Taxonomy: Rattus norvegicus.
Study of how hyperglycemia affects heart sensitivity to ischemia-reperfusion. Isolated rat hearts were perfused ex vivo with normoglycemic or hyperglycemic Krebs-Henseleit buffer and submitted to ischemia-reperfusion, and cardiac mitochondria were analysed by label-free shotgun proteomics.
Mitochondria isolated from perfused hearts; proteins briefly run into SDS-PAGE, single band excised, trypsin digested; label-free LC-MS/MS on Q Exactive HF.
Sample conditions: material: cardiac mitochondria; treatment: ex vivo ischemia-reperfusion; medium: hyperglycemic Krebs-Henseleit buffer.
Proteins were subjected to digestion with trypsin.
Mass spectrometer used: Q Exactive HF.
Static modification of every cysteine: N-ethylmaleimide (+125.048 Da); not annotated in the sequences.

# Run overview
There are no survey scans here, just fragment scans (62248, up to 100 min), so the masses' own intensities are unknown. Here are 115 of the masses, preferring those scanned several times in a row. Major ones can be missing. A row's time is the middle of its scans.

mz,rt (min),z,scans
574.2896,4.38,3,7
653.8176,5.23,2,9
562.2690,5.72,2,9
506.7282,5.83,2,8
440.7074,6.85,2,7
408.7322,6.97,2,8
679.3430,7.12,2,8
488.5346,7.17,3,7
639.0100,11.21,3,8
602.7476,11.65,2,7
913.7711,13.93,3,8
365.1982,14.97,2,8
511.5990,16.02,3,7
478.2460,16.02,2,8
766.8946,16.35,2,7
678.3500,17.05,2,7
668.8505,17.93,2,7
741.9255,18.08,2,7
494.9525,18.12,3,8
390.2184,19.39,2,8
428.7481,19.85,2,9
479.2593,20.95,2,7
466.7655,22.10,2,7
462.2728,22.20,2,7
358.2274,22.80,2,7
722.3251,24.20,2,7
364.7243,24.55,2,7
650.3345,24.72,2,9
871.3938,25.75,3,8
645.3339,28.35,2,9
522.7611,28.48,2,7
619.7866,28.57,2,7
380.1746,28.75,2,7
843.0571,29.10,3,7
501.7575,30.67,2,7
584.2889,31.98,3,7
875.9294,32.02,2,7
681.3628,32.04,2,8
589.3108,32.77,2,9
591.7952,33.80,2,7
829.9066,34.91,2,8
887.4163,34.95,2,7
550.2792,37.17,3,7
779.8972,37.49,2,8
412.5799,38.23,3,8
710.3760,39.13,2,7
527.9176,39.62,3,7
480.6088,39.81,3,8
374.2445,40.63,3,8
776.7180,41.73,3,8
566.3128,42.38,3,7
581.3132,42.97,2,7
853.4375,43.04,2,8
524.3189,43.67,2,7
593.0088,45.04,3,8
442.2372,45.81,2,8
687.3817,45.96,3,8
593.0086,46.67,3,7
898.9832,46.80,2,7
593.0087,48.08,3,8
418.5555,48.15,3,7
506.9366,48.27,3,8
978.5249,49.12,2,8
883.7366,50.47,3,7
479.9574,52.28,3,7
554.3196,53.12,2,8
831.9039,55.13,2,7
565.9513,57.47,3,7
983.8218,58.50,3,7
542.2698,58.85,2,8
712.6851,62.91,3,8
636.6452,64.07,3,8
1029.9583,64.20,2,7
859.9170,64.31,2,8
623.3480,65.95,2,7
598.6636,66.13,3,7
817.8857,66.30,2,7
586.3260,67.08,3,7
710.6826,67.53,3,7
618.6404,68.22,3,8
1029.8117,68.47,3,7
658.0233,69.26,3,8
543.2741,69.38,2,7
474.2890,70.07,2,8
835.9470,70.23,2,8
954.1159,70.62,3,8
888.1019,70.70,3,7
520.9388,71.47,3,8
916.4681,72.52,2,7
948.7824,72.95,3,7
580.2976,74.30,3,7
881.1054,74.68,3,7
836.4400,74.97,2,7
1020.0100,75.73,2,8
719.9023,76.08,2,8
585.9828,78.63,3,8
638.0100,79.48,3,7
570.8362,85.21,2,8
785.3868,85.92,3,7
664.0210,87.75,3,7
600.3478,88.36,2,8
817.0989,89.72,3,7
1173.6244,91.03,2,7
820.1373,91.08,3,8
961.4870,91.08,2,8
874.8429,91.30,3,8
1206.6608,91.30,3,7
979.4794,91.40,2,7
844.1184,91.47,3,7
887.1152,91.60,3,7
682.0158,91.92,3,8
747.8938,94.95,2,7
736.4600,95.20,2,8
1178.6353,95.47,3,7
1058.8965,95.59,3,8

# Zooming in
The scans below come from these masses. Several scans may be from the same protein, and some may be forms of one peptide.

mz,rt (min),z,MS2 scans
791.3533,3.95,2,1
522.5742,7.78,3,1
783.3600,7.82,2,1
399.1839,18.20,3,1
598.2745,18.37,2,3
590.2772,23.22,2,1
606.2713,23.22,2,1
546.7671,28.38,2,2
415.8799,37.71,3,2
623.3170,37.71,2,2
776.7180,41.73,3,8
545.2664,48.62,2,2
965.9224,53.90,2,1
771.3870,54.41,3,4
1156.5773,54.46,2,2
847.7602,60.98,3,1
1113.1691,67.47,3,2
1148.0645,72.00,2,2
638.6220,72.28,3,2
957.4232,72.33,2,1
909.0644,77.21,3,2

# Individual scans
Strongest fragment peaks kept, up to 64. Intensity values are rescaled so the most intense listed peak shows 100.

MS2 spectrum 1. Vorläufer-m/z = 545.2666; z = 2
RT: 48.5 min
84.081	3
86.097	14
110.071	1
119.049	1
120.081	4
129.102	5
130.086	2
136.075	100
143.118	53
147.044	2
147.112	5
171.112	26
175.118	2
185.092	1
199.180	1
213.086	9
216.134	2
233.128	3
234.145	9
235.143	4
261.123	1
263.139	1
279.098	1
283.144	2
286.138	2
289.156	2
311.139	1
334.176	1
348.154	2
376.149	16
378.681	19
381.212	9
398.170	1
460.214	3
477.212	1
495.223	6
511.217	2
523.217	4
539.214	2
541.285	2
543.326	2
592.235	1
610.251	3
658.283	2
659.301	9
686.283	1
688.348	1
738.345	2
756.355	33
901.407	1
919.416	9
Ion assignments:
imm K-17	84.081
imm F	120.081
y1-18	129.102
y1-17	130.086
imm Y	136.075
a2	143.118
y1	147.112
b2	171.112
internal PD-28	185.092
internal PD	213.086
y2-18	216.134
internal YP-28	233.128
y2	234.145
internal VY-28	235.143
internal YP	261.123
internal VY	263.139
internal DY	279.098
internal YF-28	283.144
internal YF	311.139
b3	334.176
internal YPD	376.149
y6(2+)	378.681
y3	381.212
internal YFS	398.170
y7(2+)	460.214
internal PDYF	523.217
internal YPDY	539.214
internal PDYFS	610.251
y5	659.301
y6-18	738.345
y6	756.355
y7-18	901.407
y7	919.416
What it could be:
1. AVYPDYFSK (prob. 99%)
Protein: NADH dehydrogenase [ubiquinone] 1 beta subcomplex subunit 9 (Ndufb9, B5DER0)

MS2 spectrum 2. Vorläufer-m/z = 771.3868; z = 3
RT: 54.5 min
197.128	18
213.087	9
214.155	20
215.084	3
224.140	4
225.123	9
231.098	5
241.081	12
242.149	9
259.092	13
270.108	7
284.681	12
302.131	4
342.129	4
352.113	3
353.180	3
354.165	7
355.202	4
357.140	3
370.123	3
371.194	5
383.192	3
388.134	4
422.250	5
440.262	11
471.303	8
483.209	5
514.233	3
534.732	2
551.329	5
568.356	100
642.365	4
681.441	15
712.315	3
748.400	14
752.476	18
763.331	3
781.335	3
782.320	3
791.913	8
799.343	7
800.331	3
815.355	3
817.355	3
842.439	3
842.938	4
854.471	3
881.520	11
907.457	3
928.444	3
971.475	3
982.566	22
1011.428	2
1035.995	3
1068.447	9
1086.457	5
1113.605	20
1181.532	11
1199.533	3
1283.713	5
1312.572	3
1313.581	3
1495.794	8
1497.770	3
Ion assignments:
internal PD	213.087
a2	214.155
b2-18	224.140
b2-17	225.123
internal ET	231.098
internal EE-18	241.081
b2	242.149
internal EE	259.092
internal PDG	270.108
y5(2+)	284.681
b3-18	353.180
b3-17	354.165
internal SPDG	357.140
internal EEE-18	370.123
b3	371.194
internal PDGI	383.192
internal EEE	388.134
internal PPAR	422.250
y4	471.303
b4-17	483.209
internal PDGIM	514.233
y5-17	551.329
y5	568.356
y12(2+)	642.365
y6	681.441
b6-18	712.315
y14(2+)	748.400
y7	752.476
y15(2+)	791.913
b7-18	799.343
b7-17	800.331
b7	817.355
y16(2+)	842.439
y16(2+) iso1	842.938
y8	881.520
y18(2+)	971.475
y9	982.566
b9-18	1011.428
y19(2+)	1035.995
b10-18	1068.447
b10	1086.457
y10	1113.605
b11-18	1181.532
b11	1199.533
y12	1283.713
b12-18	1312.572
b12-18 iso1	1313.581
y14	1495.794
What it could be:
1. QLEEETSPDGIMTEALPPARK (prob. 99%)
Protein: NADH dehydrogenase [ubiquinone] 1 beta subcomplex subunit 9 (Ndufb9, B5DER0)

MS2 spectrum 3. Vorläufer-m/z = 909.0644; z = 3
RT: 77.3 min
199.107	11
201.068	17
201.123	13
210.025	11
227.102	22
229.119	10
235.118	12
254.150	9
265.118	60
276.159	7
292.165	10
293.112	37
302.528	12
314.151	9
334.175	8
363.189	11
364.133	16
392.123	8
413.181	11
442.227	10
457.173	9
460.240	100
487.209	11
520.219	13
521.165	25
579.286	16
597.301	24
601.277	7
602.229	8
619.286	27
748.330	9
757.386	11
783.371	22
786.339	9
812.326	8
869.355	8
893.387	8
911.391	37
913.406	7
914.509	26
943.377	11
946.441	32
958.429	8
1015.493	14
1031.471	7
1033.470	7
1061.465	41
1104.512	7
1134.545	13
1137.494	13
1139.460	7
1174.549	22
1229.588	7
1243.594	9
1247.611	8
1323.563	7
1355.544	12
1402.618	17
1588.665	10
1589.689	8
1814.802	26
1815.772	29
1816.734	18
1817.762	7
Ion assignments:
internal PE-28	199.107
internal LD-28	201.123
internal PE	227.102
internal LD	229.119
internal HP	235.118
a2	265.118
y2	276.159
internal YK	292.165
b2	293.112
y3	363.189
internal PEW	413.181
y4-18	442.227
internal CLD	457.173
y4	460.240
internal YWH	487.209
internal CYK	520.219
b3	521.165
y5-18	579.286
y5	597.301
internal CYKV	619.286
y6	783.371
y11-17(2+)	786.339
b5	812.326
b6-18	893.387
b6	911.391
y7	946.441
y8	1061.465
b8	1137.494
y9	1174.549
b9	1323.563
y10	1402.618
y11	1588.665
y13	1814.802
What it could be:
1. YECYKVPEWCLDYWHPSEK (prob. 99%)
Protein: NADH dehydrogenase [ubiquinone] 1 beta subcomplex subunit 9 (Ndufb9, B5DER0)

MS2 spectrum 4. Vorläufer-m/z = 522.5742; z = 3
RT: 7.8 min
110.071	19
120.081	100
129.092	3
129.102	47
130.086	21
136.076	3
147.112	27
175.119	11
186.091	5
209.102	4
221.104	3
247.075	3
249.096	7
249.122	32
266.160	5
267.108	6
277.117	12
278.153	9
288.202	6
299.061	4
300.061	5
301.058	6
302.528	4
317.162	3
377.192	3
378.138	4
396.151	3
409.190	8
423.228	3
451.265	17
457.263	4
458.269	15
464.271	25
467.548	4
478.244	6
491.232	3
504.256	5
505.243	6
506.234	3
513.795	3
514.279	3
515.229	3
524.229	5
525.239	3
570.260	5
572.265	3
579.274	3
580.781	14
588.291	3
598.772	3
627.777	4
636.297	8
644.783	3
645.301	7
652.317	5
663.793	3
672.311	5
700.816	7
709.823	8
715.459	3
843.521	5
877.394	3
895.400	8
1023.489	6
Ion assignments:
imm H	110.071
imm F	120.081
y1-18	129.102
y1-17	130.086
y1	147.112
internal DM	247.075
internal EH-18	249.096
a2	249.122
internal HK	266.160
internal EH	267.108
b2	277.117
y2	278.153
internal EEH-18	378.138
internal EEH	396.151
y3	409.190
b9-18(2+)	570.260
y9-17(2+)	572.265
y9(2+)	580.781
y10-18(2+)	636.297
b10(2+)	644.783
y10(2+)	645.301
y5	652.317
y11-18(2+)	700.816
y11(2+)	709.823
y7-18	877.394
y7	895.400
y8	1023.489
What it could be:
1. FEEHKNEKDMMK (prob. 99%)
Protein: NADH dehydrogenase [ubiquinone] 1 beta subcomplex subunit 9 (Ndufb9, B5DER0)

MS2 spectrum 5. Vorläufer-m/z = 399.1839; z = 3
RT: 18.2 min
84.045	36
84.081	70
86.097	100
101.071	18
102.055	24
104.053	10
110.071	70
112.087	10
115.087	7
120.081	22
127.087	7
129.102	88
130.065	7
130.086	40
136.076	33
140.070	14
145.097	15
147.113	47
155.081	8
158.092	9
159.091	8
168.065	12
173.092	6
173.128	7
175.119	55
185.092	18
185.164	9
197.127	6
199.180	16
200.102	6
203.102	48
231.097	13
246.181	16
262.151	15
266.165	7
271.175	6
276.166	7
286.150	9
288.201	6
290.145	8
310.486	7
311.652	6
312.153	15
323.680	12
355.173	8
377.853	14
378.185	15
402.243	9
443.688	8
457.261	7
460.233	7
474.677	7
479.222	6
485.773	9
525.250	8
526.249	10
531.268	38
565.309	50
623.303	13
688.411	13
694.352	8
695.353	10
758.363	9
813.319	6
Ion assignments:
imm E-18	84.045
imm K-17	84.081
imm E	102.055
imm M	104.053
imm R-17	112.087
y1-18	129.102
y1-17	130.086
y1	147.113
imm W	159.091
y2	246.181
y4(2+)	266.165
y5(2+)	323.680
prec-64(3+)	377.853
prec-64(3+) iso1	378.185
y7(2+)	460.233
What it could be:
1. M[Oxidation]ESWDREVK (prob. 90%)
Protein: NADH dehydrogenase [ubiquinone] 1 beta subcomplex subunit 9 (Ndufb9, B5DER0)

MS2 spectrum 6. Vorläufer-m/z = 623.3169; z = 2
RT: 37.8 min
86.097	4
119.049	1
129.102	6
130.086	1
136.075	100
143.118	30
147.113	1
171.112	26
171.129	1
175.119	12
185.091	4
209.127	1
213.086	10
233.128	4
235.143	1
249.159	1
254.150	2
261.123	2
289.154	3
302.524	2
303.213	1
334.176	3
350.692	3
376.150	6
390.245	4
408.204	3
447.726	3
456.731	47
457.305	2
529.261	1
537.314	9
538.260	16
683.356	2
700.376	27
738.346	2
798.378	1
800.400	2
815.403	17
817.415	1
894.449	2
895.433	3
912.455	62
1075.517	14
Compared with scan 1, this peptide measures about 156.10 Da heavier. Shared peaks include scan 1's b2 and b3. Moved by the same mass: scan 1's y1 to 303.213 (y2 here), y2 to 390.245 (y3 here), y3 to 537.314 (y4 here), y5 to 815.403 (y6 here), y6 to 912.455 (y7 here).
Ion assignments:
imm Y	136.075
a2	143.118
b2	171.112
y1	175.119
internal PD-28	185.091
internal PD	213.086
internal YP-28	233.128
internal YP	261.123
y2	303.213
b3	334.176
y5(2+)	350.692
internal YPD	376.150
y3	390.245
y6(2+)	408.204
y7-18(2+)	447.726
y7(2+)	456.731
y8-18(2+)	529.261
y4	537.314
y8(2+)	538.260
y5-17	683.356
y5	700.376
internal PDYFSK	738.346
y6-17	798.378
y6	815.403
y7-18	894.449
y7-17	895.433
y7	912.455
y8	1075.517
What it could be:
1. AVYPDYFSKR (prob. 99%)
Protein: NADH dehydrogenase [ubiquinone] 1 beta subcomplex subunit 9 (Ndufb9, B5DER0)

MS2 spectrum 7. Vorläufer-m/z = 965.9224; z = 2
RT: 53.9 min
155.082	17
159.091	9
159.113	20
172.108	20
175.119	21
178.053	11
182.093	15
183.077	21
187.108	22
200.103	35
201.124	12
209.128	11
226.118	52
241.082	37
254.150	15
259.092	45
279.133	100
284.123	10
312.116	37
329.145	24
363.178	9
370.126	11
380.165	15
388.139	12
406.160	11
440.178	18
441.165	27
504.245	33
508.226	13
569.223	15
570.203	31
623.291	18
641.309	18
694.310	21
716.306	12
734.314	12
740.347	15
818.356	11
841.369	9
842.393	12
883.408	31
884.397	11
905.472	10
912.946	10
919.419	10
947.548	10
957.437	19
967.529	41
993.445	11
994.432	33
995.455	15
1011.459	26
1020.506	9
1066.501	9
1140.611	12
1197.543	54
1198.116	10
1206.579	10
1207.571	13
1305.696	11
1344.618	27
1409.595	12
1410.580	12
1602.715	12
Ion assignments:
imm W	159.091
a2	172.108
b2-18	182.093
b2-17	183.077
b2	200.103
internal PQ	226.118
internal EE-18	241.082
internal EE	259.092
y2	279.133
b3-17	312.116
b3	329.145
internal QHP	363.178
internal NQH	380.165
internal EEF	406.160
b4-18	440.178
b4-17	441.165
y4	504.245
internal QNQH	508.226
b5-18	569.223
b5-17	570.203
y5	641.309
b6	734.314
b13-17(2+)	818.356
y7	883.408
y8-17	994.432
y8	1011.459
y9	1197.543
y10	1344.618
b11-18	1409.595
b11-17	1410.580
y12	1602.715
What it could be:
1. QAEEEFWQNQHPQPY (prob. 99%)
Protein: NADH dehydrogenase [ubiquinone] 1 beta subcomplex subunit 9 (Ndufb9, B5DER0)

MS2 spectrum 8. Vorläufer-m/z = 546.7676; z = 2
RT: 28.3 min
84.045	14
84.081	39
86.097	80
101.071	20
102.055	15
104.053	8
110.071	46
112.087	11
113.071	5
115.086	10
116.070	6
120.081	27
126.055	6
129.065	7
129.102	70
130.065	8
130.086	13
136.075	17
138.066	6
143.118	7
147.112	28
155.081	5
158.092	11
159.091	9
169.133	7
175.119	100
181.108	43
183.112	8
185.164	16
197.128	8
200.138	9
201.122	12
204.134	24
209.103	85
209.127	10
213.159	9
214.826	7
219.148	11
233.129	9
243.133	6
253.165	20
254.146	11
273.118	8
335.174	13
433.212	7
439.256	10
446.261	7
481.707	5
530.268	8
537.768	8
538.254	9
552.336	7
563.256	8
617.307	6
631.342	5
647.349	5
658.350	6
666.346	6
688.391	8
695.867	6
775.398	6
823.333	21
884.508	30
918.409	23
Ion assignments:
imm E-18	84.045
imm L/I	86.097
imm E	102.055
imm M	104.053
imm R-17	112.087
y1-17	158.092
imm W	159.091
y1	175.119
b2-17	253.165
y2-17	273.118
y7-17(2+)	481.707
b4	530.268
prec-17(2+)	538.254
y4	563.256
b5	617.307
y6	823.333
b7	918.409
What it could be:
1. LRMESWDR (prob. 99%)
Protein: NADH dehydrogenase [ubiquinone] 1 beta subcomplex subunit 9 (Ndufb9, B5DER0)

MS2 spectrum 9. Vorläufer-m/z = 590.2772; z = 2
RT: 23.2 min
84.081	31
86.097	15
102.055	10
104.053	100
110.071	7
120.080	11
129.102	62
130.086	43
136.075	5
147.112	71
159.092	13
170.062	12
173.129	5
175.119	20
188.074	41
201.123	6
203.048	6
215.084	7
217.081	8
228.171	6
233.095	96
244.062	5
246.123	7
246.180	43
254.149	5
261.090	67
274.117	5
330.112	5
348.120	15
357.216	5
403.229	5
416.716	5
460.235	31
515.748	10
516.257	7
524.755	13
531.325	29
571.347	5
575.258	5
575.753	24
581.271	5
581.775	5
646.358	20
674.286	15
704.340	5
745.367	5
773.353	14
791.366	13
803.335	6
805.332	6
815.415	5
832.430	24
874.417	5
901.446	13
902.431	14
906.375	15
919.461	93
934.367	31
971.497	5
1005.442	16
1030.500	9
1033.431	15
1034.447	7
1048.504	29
Against scan 5, the neutral mass is about 15.99 Da lighter. Recurring here: that scan's y1, y2 and y7(2+).
Ion assignments:
imm K-17	84.081
imm E	102.055
imm M	104.053
y1-18	129.102
y1-17	130.086
y1	147.112
imm W	159.092
internal ES	217.081
y2-18	228.171
a2	233.095
internal SW-28	246.123
y2	246.180
b2	261.090
internal SW	274.117
b3-18	330.112
b3	348.120
y3-18	357.216
y6(2+)	416.716
y7(2+)	460.235
y8-18(2+)	515.748
y8(2+)	524.755
y4	531.325
prec-18(2+)	581.271
prec-18(2+) iso1	581.775
y5	646.358
b6	805.332
y6	832.430
y7-18	901.446
y7-17	902.431
a7	906.375
y7	919.461
b7	934.367
a8	1005.442
y8-18	1030.500
b8	1033.431
y8	1048.504
What it could be:
1. MESWDREVK (prob. 99%)
Protein: NADH dehydrogenase [ubiquinone] 1 beta subcomplex subunit 9 (Ndufb9, B5DER0)

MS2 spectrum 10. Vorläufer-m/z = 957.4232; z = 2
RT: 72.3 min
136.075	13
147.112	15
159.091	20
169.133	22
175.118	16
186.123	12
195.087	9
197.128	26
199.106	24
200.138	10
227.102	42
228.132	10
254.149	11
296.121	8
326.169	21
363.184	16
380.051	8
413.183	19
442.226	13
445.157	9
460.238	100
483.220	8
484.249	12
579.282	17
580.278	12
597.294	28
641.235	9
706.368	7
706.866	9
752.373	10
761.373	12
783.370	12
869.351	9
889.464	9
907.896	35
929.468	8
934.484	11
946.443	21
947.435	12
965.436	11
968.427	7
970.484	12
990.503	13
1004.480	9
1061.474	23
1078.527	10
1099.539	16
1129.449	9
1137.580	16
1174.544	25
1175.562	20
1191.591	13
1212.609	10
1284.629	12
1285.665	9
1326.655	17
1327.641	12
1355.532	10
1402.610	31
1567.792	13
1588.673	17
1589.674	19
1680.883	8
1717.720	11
Against scan 3, this peptide measures about 811.34 Da lighter. Shared peaks include that scan's y4, y5, y6, y7, y8, y9, y10 and y11.
Ion assignments:
imm Y	136.075
y1	147.112
imm W	159.091
a2	169.133
b2	197.128
internal PE-28	199.106
internal PE	227.102
b3	326.169
y3	363.184
internal PEW	413.183
y4-18	442.226
y4	460.238
y5-18	579.282
y5-17	580.278
y5	597.294
internal PEWC	641.235
y6	783.370
internal PEWCLD	869.351
y13(2+)	907.896
y7	946.443
b7	968.427
y8	1061.474
y9	1174.544
y10	1402.610
y11	1588.673
y11 iso1	1589.674
y12	1717.720
What it could be:
1. VPEWCLDYWHPSEK (prob. 90%)
Protein: NADH dehydrogenase [ubiquinone] 1 beta subcomplex subunit 9 (Ndufb9, B5DER0)

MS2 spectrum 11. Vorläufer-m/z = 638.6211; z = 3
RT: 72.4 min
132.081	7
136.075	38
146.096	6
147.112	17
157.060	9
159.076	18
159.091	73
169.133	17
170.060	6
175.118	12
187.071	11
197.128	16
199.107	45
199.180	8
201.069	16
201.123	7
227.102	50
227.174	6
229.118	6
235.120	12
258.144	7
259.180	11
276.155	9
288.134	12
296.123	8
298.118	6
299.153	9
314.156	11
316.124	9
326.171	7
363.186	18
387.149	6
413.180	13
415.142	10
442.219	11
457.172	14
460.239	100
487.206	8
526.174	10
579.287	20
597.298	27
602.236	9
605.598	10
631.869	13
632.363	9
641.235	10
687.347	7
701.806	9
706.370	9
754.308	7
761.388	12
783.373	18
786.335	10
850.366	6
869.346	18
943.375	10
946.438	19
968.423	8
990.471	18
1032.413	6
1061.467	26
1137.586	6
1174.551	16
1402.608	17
Same neutral mass as scan 10, at another charge and at about the same time. Recurring here: that scan's y3, y4, y5, y6, y7, y8, y9 and y10.
Ion assignments:
imm Y	136.075
y1	147.112
imm W	159.091
a2	169.133
b2	197.128
internal PE-28	199.107
internal LD-28	201.123
internal PE	227.102
internal LD	229.118
internal HP	235.120
y2-18	258.144
y2	276.155
y5(2+)	299.153
b3	326.171
y3	363.186
internal WC-28	387.149
internal PEW	413.180
internal WC	415.142
internal CLD	457.172
y4	460.239
internal YWH	487.206
y5-18	579.287
y5	597.298
internal DYWH	602.236
y13(3+)	605.598
internal PEWC	641.235
y10(2+)	701.806
y6	783.373
y11-17(2+)	786.335
y12-18(2+)	850.366
internal PEWCLD	869.346
y7	946.438
b7	968.423
y8	1061.467
y9	1174.551
y10	1402.608
What it could be:
1. VPEWCLDYWHPSEK (prob. 99%)
Protein: NADH dehydrogenase [ubiquinone] 1 beta subcomplex subunit 9 (Ndufb9, B5DER0)

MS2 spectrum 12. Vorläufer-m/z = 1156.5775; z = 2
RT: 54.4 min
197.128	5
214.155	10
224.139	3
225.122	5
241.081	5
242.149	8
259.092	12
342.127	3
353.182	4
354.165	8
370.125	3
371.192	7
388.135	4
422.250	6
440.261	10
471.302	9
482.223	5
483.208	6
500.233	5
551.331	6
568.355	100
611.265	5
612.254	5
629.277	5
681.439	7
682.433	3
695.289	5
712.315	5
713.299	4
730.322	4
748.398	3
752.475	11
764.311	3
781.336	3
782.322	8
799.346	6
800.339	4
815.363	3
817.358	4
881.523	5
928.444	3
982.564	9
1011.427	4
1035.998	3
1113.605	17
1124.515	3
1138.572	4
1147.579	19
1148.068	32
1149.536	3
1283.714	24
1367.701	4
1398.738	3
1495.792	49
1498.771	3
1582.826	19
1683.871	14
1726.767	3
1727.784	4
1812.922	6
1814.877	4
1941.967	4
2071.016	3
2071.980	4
The same neutral mass as scan 2, in a different charge state and at about the same time. The peaks in common include that scan's y7, y8, y9, y10, y12, y14, y14(2+) and y19(2+).
Ion assignments:
a2	214.155
b2-18	224.139
b2-17	225.122
internal EE-18	241.081
b2	242.149
internal EE	259.092
b3-18	353.182
b3-17	354.165
internal EEE-18	370.125
b3	371.192
internal EEE	388.135
internal PPAR	422.250
y4	471.302
b4-18	482.223
b4-17	483.208
b4	500.233
y5-17	551.331
y5	568.355
b5-18	611.265
b5-17	612.254
b5	629.277
y6	681.439
b6-18	712.315
b6-17	713.299
b6	730.322
y14(2+)	748.398
y7	752.475
b7-18	799.346
b7	817.358
y8	881.523
y9	982.564
b9-18	1011.427
y19(2+)	1035.998
y10	1113.605
prec-18(2+)	1147.579
prec-17(2+)	1148.068
y12	1283.714
y13	1398.738
y14	1495.792
y15	1582.826
y16	1683.871
b16-18	1726.767
b16-18 iso1	1727.784
y17	1812.922
y18	1941.967
y19	2071.016
What it could be:
1. QLEEETSPDGIMTEALPPARK (prob. 99%)
Protein: NADH dehydrogenase [ubiquinone] 1 beta subcomplex subunit 9 (Ndufb9, B5DER0)

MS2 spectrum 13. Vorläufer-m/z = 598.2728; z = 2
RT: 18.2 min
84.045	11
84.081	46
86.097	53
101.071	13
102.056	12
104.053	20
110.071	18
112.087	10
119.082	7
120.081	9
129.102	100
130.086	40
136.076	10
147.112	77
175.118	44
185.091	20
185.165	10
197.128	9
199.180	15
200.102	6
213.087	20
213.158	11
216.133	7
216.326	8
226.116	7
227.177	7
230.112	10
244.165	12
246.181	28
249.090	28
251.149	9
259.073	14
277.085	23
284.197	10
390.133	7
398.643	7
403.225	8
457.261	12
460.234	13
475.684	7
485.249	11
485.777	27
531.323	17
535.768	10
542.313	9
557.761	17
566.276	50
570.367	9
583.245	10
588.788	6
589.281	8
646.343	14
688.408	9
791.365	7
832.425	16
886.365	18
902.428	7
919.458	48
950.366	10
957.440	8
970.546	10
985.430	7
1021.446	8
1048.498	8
Same neutral mass as scan 5, at another charge and at about the same time. The peaks in common include that scan's y1, y2 and y7(2+).
Ion assignments:
imm E-18	84.045
imm K-17	84.081
imm E	102.056
imm M	104.053
imm R-17	112.087
y1-18	129.102
y1-17	130.086
y1	147.112
b2-64	213.087
y2	246.181
a2	249.090
b2-18	259.073
b2	277.085
y7(2+)	460.234
b7(2+)	475.684
y4	531.323
prec-64(2+)	566.276
y5	646.343
y6	832.425
b7-64	886.365
y7-17	902.428
y7	919.458
b7	950.366
b8-64	985.430
y8	1048.498
What it could be:
1. M[Oxidation]ESWDREVK (prob. 99%)
Protein: NADH dehydrogenase [ubiquinone] 1 beta subcomplex subunit 9 (Ndufb9, B5DER0)

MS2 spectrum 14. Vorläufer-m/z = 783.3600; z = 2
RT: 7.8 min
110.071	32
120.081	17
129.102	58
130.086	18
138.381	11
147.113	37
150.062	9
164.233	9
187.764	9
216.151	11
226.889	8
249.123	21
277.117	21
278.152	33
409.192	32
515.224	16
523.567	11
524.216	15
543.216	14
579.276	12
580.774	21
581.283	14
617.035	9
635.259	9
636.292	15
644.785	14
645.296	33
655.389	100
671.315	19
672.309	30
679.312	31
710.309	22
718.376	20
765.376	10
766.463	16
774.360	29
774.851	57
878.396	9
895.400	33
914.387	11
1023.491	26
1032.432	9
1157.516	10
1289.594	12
Same neutral mass as scan 4, in a different charge state and at about the same time. Shared peaks include scan 4's b10(2+), y1, y2, y3, y7, y8, y9(2+) and y10(2+).
Ion assignments:
imm H	110.071
imm F	120.081
y1-18	129.102
y1-17	130.086
y1	147.113
a2	249.123
b2	277.117
y2	278.152
y3	409.192
a4	515.224
y4	524.216
b4	543.216
b9(2+)	579.276
y9(2+)	580.774
y10-18(2+)	636.292
b10(2+)	644.785
y10(2+)	645.296
b5	671.315
b11(2+)	710.309
prec-18(2+)	774.360
prec-17(2+)	774.851
y7	895.400
b7	914.387
y8	1023.491
b9	1157.516
y10	1289.594
What it could be:
1. FEEHKNEKDMMK (prob. 99%)
Protein: NADH dehydrogenase [ubiquinone] 1 beta subcomplex subunit 9 (Ndufb9, B5DER0)

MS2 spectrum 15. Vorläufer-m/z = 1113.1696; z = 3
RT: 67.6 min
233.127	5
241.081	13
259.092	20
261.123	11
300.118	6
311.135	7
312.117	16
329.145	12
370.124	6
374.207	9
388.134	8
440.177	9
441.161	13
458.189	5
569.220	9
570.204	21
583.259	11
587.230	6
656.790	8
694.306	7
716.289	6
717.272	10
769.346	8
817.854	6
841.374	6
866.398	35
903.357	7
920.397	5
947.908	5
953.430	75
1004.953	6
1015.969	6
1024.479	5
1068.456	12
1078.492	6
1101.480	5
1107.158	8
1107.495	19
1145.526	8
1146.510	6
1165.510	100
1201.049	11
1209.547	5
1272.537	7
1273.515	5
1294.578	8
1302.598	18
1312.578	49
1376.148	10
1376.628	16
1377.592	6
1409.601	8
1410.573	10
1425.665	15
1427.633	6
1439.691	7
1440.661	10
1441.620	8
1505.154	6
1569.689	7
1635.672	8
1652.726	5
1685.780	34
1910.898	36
Relative to scan 7, the neutral mass is about 1406.66 Da heavier. The peaks in common include scan 7's b3. Shifted by that mass: that scan's y2 to 1685.780 (y15 here), y4 to 1910.898 (y17 here).
Ion assignments:
internal PY-28	233.127
internal EE-18	241.081
internal EE	259.092
internal PY	261.123
internal PDS	300.118
b3-18	311.135
b3-17	312.117
b3	329.145
internal EEE-18	370.124
internal PYI	374.207
internal EEE	388.134
b4-18	440.177
b4-17	441.161
b4	458.189
b5-18	569.220
b5-17	570.204
y11(2+)	583.259
b5	587.230
y12(2+)	656.790
b6-18	716.289
b6-17	717.272
y7	769.346
b13-18(2+)	817.854
y8	866.398
b7-17	903.357
b15-18(2+)	947.908
y9	953.430
b16-17(2+)	1004.953
y18-17(2+)	1015.969
y18(2+)	1024.479
y10	1068.456
prec-18(3+)	1107.158
prec-17(3+)	1107.495
y20(2+)	1145.526
y11	1165.510
y21-17(2+)	1201.049
y21(2+)	1209.547
b10-18	1272.537
b10-17	1273.515
y12-18	1294.578
y22(2+)	1302.598
y12	1312.578
b11-17	1410.573
y13	1425.665
b25-17(2+)	1427.633
y24(2+)	1440.661
y26(2+)	1569.689
b13-17	1635.672
y15	1685.780
y17	1910.898
What it could be:
1. QAEEEFWQNQHPQPYIFPDSPGGTSYER (prob. 99%)
Protein: NADH dehydrogenase [ubiquinone] 1 beta subcomplex subunit 9 (Ndufb9, B5DER0)

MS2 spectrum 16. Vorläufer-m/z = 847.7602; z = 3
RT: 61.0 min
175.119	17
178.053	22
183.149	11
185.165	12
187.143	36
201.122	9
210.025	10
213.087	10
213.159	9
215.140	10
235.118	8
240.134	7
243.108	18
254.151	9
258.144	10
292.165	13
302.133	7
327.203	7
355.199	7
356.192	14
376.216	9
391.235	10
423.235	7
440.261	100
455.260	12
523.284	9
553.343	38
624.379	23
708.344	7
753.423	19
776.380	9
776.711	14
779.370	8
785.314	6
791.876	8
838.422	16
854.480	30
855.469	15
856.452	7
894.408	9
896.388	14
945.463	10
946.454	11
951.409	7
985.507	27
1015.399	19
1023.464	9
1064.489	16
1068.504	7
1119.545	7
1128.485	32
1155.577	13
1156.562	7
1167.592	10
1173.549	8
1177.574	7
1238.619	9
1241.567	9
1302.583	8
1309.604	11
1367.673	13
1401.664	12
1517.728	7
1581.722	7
Ion assignments:
y1	175.119
a2	201.122
internal TEA	302.133
b6-18(2+)	355.199
y4-17	423.235
y4	440.261
y5	553.343
y6	624.379
y7	753.423
b7-18	838.422
y8	854.480
b7	856.452
b16(2+)	894.408
y9	985.507
b9-18	1068.504
y21(2+)	1156.562
b10	1173.549
y13	1367.673
What it could be:
1. EVKQLEEETSPDGIMTEALPPAR via the M+1 peak (prob. 90%)
Protein: NADH dehydrogenase [ubiquinone] 1 beta subcomplex subunit 9 (Ndufb9, B5DER0)

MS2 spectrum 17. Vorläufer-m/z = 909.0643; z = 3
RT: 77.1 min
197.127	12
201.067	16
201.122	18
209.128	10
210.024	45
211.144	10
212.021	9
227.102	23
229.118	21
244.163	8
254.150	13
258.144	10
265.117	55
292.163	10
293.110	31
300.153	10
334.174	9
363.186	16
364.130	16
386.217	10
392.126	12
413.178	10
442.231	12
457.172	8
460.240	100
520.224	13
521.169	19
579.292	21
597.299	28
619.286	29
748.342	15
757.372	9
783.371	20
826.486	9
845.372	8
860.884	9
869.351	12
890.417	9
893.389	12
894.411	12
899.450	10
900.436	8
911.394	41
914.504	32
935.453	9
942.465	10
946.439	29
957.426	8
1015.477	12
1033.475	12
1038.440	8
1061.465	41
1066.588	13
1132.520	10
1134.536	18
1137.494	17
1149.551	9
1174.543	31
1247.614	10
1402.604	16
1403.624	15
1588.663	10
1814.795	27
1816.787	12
The same precursor as scan 3 and at about the same time. The peaks in common include scan 3's y5, y6, y7, y8, y9, y10, y11 and y13.
Ion assignments:
internal VP	197.127
internal LD-28	201.122
internal PE	227.102
internal LD	229.118
y2-18	258.144
a2	265.117
internal YK	292.163
b2	293.110
y3	363.186
internal CY-28	364.130
internal CY	392.126
internal PEW	413.178
y4-18	442.231
internal CLD	457.172
y4	460.240
internal CYK	520.224
b3	521.169
y5-18	579.292
y5	597.299
internal CYKV	619.286
y6	783.371
internal PEWCLD	869.351
b6-18	893.389
b6	911.394
y7	946.439
y14(2+)	957.426
y8	1061.465
b8	1137.494
y9	1174.543
y10	1402.604
y11	1588.663
y13	1814.795
What it could be:
1. YECYKVPEWCLDYWHPSEK (prob. 99%)
Protein: NADH dehydrogenase [ubiquinone] 1 beta subcomplex subunit 9 (Ndufb9, B5DER0)

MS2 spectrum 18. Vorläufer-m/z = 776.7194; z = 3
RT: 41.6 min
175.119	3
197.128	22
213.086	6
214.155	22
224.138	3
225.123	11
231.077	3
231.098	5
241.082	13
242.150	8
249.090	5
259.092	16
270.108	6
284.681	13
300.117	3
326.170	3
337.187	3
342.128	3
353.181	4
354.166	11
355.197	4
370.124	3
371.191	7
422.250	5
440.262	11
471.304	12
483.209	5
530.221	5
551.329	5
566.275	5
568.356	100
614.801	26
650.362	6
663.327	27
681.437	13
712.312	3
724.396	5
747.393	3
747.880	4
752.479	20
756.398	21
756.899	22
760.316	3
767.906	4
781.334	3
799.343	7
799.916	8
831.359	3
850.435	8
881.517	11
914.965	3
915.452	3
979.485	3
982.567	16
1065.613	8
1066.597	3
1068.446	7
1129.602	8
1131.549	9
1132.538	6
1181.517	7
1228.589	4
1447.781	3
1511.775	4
Compared with scan 12, this peptide measures about 16.00 Da heavier. The peaks in common include scan 12's b2, b3, y4, y5, y6, y7, y8 and y9. Moved by the same mass, divided by the ion's charge: that scan's y10 to 1129.602, y14 to 1511.775, y14(2+) to 756.398.
Ion assignments:
internal PD	213.086
a2	214.155
b2-18	224.138
b2-17	225.123
internal M[Oxidation]T-18	231.077
internal ET	231.098
internal EE-18	241.082
b2	242.150
internal M[Oxidation]T	249.090
internal EE	259.092
internal PDG	270.108
y5(2+)	284.681
internal SPD	300.117
b3-18	353.181
b3-17	354.166
b3	371.191
internal PPAR	422.250
y4	471.304
b4-17	483.209
y5-17	551.329
y5	568.356
y12(2+)	650.362
y6	681.437
b6-18	712.312
y14-64(2+)	724.396
y14-18(2+)	747.393
y14-17(2+)	747.880
y7	752.479
y14(2+)	756.398
y14(2+) iso1	756.899
b7-18	799.343
y15(2+)	799.916
y16(2+)	850.435
y8	881.517
y17(2+)	914.965
y18(2+)	979.485
y9	982.567
b10-18	1068.446
y10	1129.602
b11-18	1181.517
y14-64	1447.781
y14	1511.775
What it could be:
1. QLEEETSPDGIM[Oxidation]TEALPPARK (prob. 99%)
Protein: NADH dehydrogenase [ubiquinone] 1 beta subcomplex subunit 9 (Ndufb9, B5DER0)

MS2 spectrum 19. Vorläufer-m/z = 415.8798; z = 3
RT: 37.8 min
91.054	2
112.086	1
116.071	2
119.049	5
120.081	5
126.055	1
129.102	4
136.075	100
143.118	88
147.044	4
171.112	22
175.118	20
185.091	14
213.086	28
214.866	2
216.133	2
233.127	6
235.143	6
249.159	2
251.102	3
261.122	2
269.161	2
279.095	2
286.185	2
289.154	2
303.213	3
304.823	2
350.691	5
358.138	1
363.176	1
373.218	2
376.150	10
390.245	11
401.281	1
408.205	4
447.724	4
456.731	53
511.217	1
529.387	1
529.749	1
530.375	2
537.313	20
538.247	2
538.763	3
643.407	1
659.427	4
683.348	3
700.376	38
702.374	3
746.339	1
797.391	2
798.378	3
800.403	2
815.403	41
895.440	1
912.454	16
Same neutral mass as scan 6, at another charge and at about the same time. Recurring here: scan 6's y3, y4, y5, y5(2+), y6, y6(2+), y7 and y7(2+).
Ion assignments:
imm R-17	112.086
imm F	120.081
imm Y	136.075
a2	143.118
b2	171.112
y1	175.118
internal PD-28	185.091
internal PD	213.086
internal SK	216.133
internal YP-28	233.127
internal DY-28	251.102
internal YP	261.122
y4(2+)	269.161
internal DY	279.095
y2-17	286.185
y2	303.213
y7(3+)	304.823
y5(2+)	350.691
y3-17	373.218
internal YPD	376.150
y3	390.245
y6(2+)	408.205
y7-18(2+)	447.724
y7(2+)	456.731
y8-17(2+)	529.749
y4	537.313
y5-17	683.348
y5	700.376
y6-18	797.391
y6-17	798.378
y6	815.403
y7	912.454
What it could be:
1. AVYPDYFSKR (prob. 99%)
Protein: NADH dehydrogenase [ubiquinone] 1 beta subcomplex subunit 9 (Ndufb9, B5DER0)

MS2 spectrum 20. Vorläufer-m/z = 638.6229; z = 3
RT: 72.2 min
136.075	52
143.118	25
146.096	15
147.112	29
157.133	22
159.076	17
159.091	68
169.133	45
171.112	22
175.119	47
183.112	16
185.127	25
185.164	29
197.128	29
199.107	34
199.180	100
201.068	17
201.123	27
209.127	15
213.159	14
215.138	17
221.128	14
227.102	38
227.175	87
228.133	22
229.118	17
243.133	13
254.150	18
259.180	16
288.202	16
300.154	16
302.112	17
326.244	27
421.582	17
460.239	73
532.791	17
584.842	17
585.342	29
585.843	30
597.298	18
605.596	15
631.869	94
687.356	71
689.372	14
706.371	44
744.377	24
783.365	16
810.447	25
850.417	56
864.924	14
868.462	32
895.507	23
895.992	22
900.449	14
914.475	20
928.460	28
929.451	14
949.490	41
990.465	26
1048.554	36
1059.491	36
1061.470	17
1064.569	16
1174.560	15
Same precursor as scan 11 and at about the same time. Recurring here: that scan's b2, y1, y4, y5, y8, y9 and y13(3+).
Ion assignments:
imm Y	136.075
y1	147.112
imm W	159.091
a2	169.133
b2	197.128
y4	460.239
y5	597.298
y13(3+)	605.596
y8	1061.470
y9	1174.560
What it could be:
1. VPEWCLDYWHPSEK (prob. 99%)
Protein: NADH dehydrogenase [ubiquinone] 1 beta subcomplex subunit 9 (Ndufb9, B5DER0)
Probably mixed in: LLVVYPWTQR/2 at m/z 637.87, with y1 175.119, b2 227.175, b3 326.244, y5 687.356, y6 850.417, y7 949.490, y8 1048.554

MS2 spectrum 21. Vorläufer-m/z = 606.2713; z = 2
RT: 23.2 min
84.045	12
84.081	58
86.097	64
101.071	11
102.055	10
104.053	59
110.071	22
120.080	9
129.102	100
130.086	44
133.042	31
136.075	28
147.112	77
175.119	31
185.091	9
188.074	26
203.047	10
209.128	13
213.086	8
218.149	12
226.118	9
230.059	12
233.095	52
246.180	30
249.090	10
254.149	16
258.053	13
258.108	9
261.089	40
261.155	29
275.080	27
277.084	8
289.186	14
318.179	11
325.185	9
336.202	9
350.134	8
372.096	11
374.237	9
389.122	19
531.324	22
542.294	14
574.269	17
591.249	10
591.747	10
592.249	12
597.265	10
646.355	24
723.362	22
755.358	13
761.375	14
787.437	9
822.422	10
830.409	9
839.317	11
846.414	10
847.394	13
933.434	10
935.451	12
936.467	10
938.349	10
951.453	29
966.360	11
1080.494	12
Compared with scan 9, the neutral mass is about 31.99 Da heavier. The peaks in common include that scan's b2, y1, y2, y4 and y5. Shifted by that mass: scan 9's b7 to 966.360, y7 to 951.453, y8 to 1080.494.
Ion assignments:
imm E-18	84.045
imm K-17	84.081
imm E	102.055
imm M	104.053
y1-18	129.102
y1-17	130.086
y1	147.112
a2	233.095
y2	246.180
b2	261.089
y4	531.324
prec-18(2+)	597.265
y5	646.355
y6-18	846.414
y6-17	847.394
y7-18	933.434
y7	951.453
b7	966.360
y8	1080.494
What it could be:
1. MESW[Dioxidation]DREVK (prob. 90%)
Protein: NADH dehydrogenase [ubiquinone] 1 beta subcomplex subunit 9 (Ndufb9, B5DER0)

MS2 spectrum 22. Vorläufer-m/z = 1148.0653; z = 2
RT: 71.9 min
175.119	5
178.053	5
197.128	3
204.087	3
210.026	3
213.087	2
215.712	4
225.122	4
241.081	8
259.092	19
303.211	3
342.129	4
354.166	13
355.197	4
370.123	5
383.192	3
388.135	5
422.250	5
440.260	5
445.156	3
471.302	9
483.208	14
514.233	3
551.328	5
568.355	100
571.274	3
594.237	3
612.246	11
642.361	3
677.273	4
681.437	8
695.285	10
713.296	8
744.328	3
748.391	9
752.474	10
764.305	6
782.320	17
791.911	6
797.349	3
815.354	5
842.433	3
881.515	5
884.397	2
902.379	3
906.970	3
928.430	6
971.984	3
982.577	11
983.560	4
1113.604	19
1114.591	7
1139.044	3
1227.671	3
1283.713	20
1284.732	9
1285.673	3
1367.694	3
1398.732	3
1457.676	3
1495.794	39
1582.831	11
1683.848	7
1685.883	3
Relative to scan 2, the neutral mass is about 17.02 Da lighter. The peaks in common include that scan's y9, y10, y12, y12(2+), y14, y14(2+), y15(2+) and y16(2+). Moved by the same mass: that scan's b2 to 225.122, b3 to 354.166.
Ion assignments:
a2	197.128
internal PD	213.087
b2	225.122
internal EE-18	241.081
internal EE	259.092
y2	303.211
b3	354.166
internal EEE-18	370.123
internal PDGI	383.192
internal EEE	388.135
internal PPAR	422.250
y4	471.302
b4	483.208
internal PDGIM	514.233
y5-17	551.328
y5	568.355
b5-18	594.237
b5	612.246
y12(2+)	642.361
y6	681.437
b6-18	695.285
b6	713.296
y14(2+)	748.391
y7	752.474
b7-18	782.320
y15(2+)	791.911
y16(2+)	842.433
y8	881.515
y17(2+)	906.970
y9	982.577
y10	1113.604
prec-18(2+)	1139.044
y12	1283.713
y13	1398.732
y14	1495.794
y15	1582.831
y16	1683.848
What it could be:
1. [Gln->pyro-Glu]-QLEEETSPDGIMTEALPPARK (prob. 99%)
Protein: NADH dehydrogenase [ubiquinone] 1 beta subcomplex subunit 9 (Ndufb9, B5DER0)

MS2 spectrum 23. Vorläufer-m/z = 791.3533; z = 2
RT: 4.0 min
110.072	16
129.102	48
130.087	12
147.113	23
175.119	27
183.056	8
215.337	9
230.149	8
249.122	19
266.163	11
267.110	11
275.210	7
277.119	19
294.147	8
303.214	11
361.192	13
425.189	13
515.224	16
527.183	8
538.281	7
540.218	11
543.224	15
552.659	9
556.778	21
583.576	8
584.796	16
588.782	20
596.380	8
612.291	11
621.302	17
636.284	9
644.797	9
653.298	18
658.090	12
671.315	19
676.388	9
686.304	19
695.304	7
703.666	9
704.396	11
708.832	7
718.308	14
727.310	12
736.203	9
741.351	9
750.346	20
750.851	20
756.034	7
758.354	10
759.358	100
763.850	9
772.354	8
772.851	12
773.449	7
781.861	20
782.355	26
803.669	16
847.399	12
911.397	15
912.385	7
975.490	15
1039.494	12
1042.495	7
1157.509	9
Relative to scan 14, the neutral mass is about 15.99 Da heavier. Shared peaks include scan 14's b2, b4, b5, b9, b10(2+) and y1. Shifted by that mass, divided by the ion's charge: scan 14's b11(2+) to 718.308, y2 to 294.147, y3 to 425.189, y7 to 911.397, y8 to 1039.494.
Ion assignments:
imm H	110.072
y1-18	129.102
y1-17	130.087
y1	147.113
y2-64	230.149
a2	249.122
b2	277.119
y2	294.147
y3-64	361.192
y3	425.189
a4	515.224
y4	540.218
b4	543.224
y9-64(2+)	556.778
y9(2+)	588.782
y10-64(2+)	621.302
b10-17(2+)	636.284
b10(2+)	644.797
y10(2+)	653.298
b5	671.315
b11(2+)	718.308
prec-64(2+)	759.358
prec-18(2+)	782.355
y7-64	847.399
y7	911.397
y8-64	975.490
y8	1039.494
b8	1042.495
b9	1157.509
What it could be:
1. FEEHKNEKDMM[Oxidation]K (prob. 95%)
Protein: NADH dehydrogenase [ubiquinone] 1 beta subcomplex subunit 9 (Ndufb9, B5DER0)

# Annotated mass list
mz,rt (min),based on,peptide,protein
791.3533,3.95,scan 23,FEEHKNEKDMM[Oxidation]K,Ndufb9
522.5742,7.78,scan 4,FEEHKNEKDMMK,Ndufb9
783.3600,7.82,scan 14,FEEHKNEKDMMK,Ndufb9
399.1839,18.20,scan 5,M[Oxidation]ESWDREVK,Ndufb9
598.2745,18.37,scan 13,M[Oxidation]ESWDREVK,Ndufb9
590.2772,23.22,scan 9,MESWDREVK,Ndufb9
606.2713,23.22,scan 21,MESW[Dioxidation]DREVK,Ndufb9
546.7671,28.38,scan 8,LRMESWDR,Ndufb9
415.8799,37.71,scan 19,AVYPDYFSKR,Ndufb9
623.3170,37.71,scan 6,AVYPDYFSKR,Ndufb9
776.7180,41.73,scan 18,QLEEETSPDGIM[Oxidation]TEALPPARK,Ndufb9
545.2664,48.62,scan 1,AVYPDYFSK,Ndufb9
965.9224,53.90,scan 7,QAEEEFWQNQHPQPY,Ndufb9
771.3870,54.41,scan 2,QLEEETSPDGIMTEALPPARK,Ndufb9
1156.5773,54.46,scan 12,QLEEETSPDGIMTEALPPARK,Ndufb9
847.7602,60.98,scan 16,EVKQLEEETSPDGIMTEALPPAR via the M+1 peak,Ndufb9
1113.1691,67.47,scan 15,QAEEEFWQNQHPQPYIFPDSPGGTSYER,Ndufb9
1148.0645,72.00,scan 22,[Gln->pyro-Glu]-QLEEETSPDGIMTEALPPARK,Ndufb9
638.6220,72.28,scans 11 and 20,VPEWCLDYWHPSEK,Ndufb9
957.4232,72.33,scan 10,VPEWCLDYWHPSEK,Ndufb9
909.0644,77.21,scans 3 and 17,YECYKVPEWCLDYWHPSEK,Ndufb9

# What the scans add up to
- Scans 1, 2, 3, 4, 5, 6, 7, 8, 9, 10, 11, 12, 13, 14, 15, 16, 17, 18, 19, 20, 21, 22 and 23: 11 peptides of NADH dehydrogenase [ubiquinone] 1 beta subcomplex subunit 9 (Ndufb9, B5DER0). These scans cover residues 48-59, 66-122 and 128-159 of its 179 residues.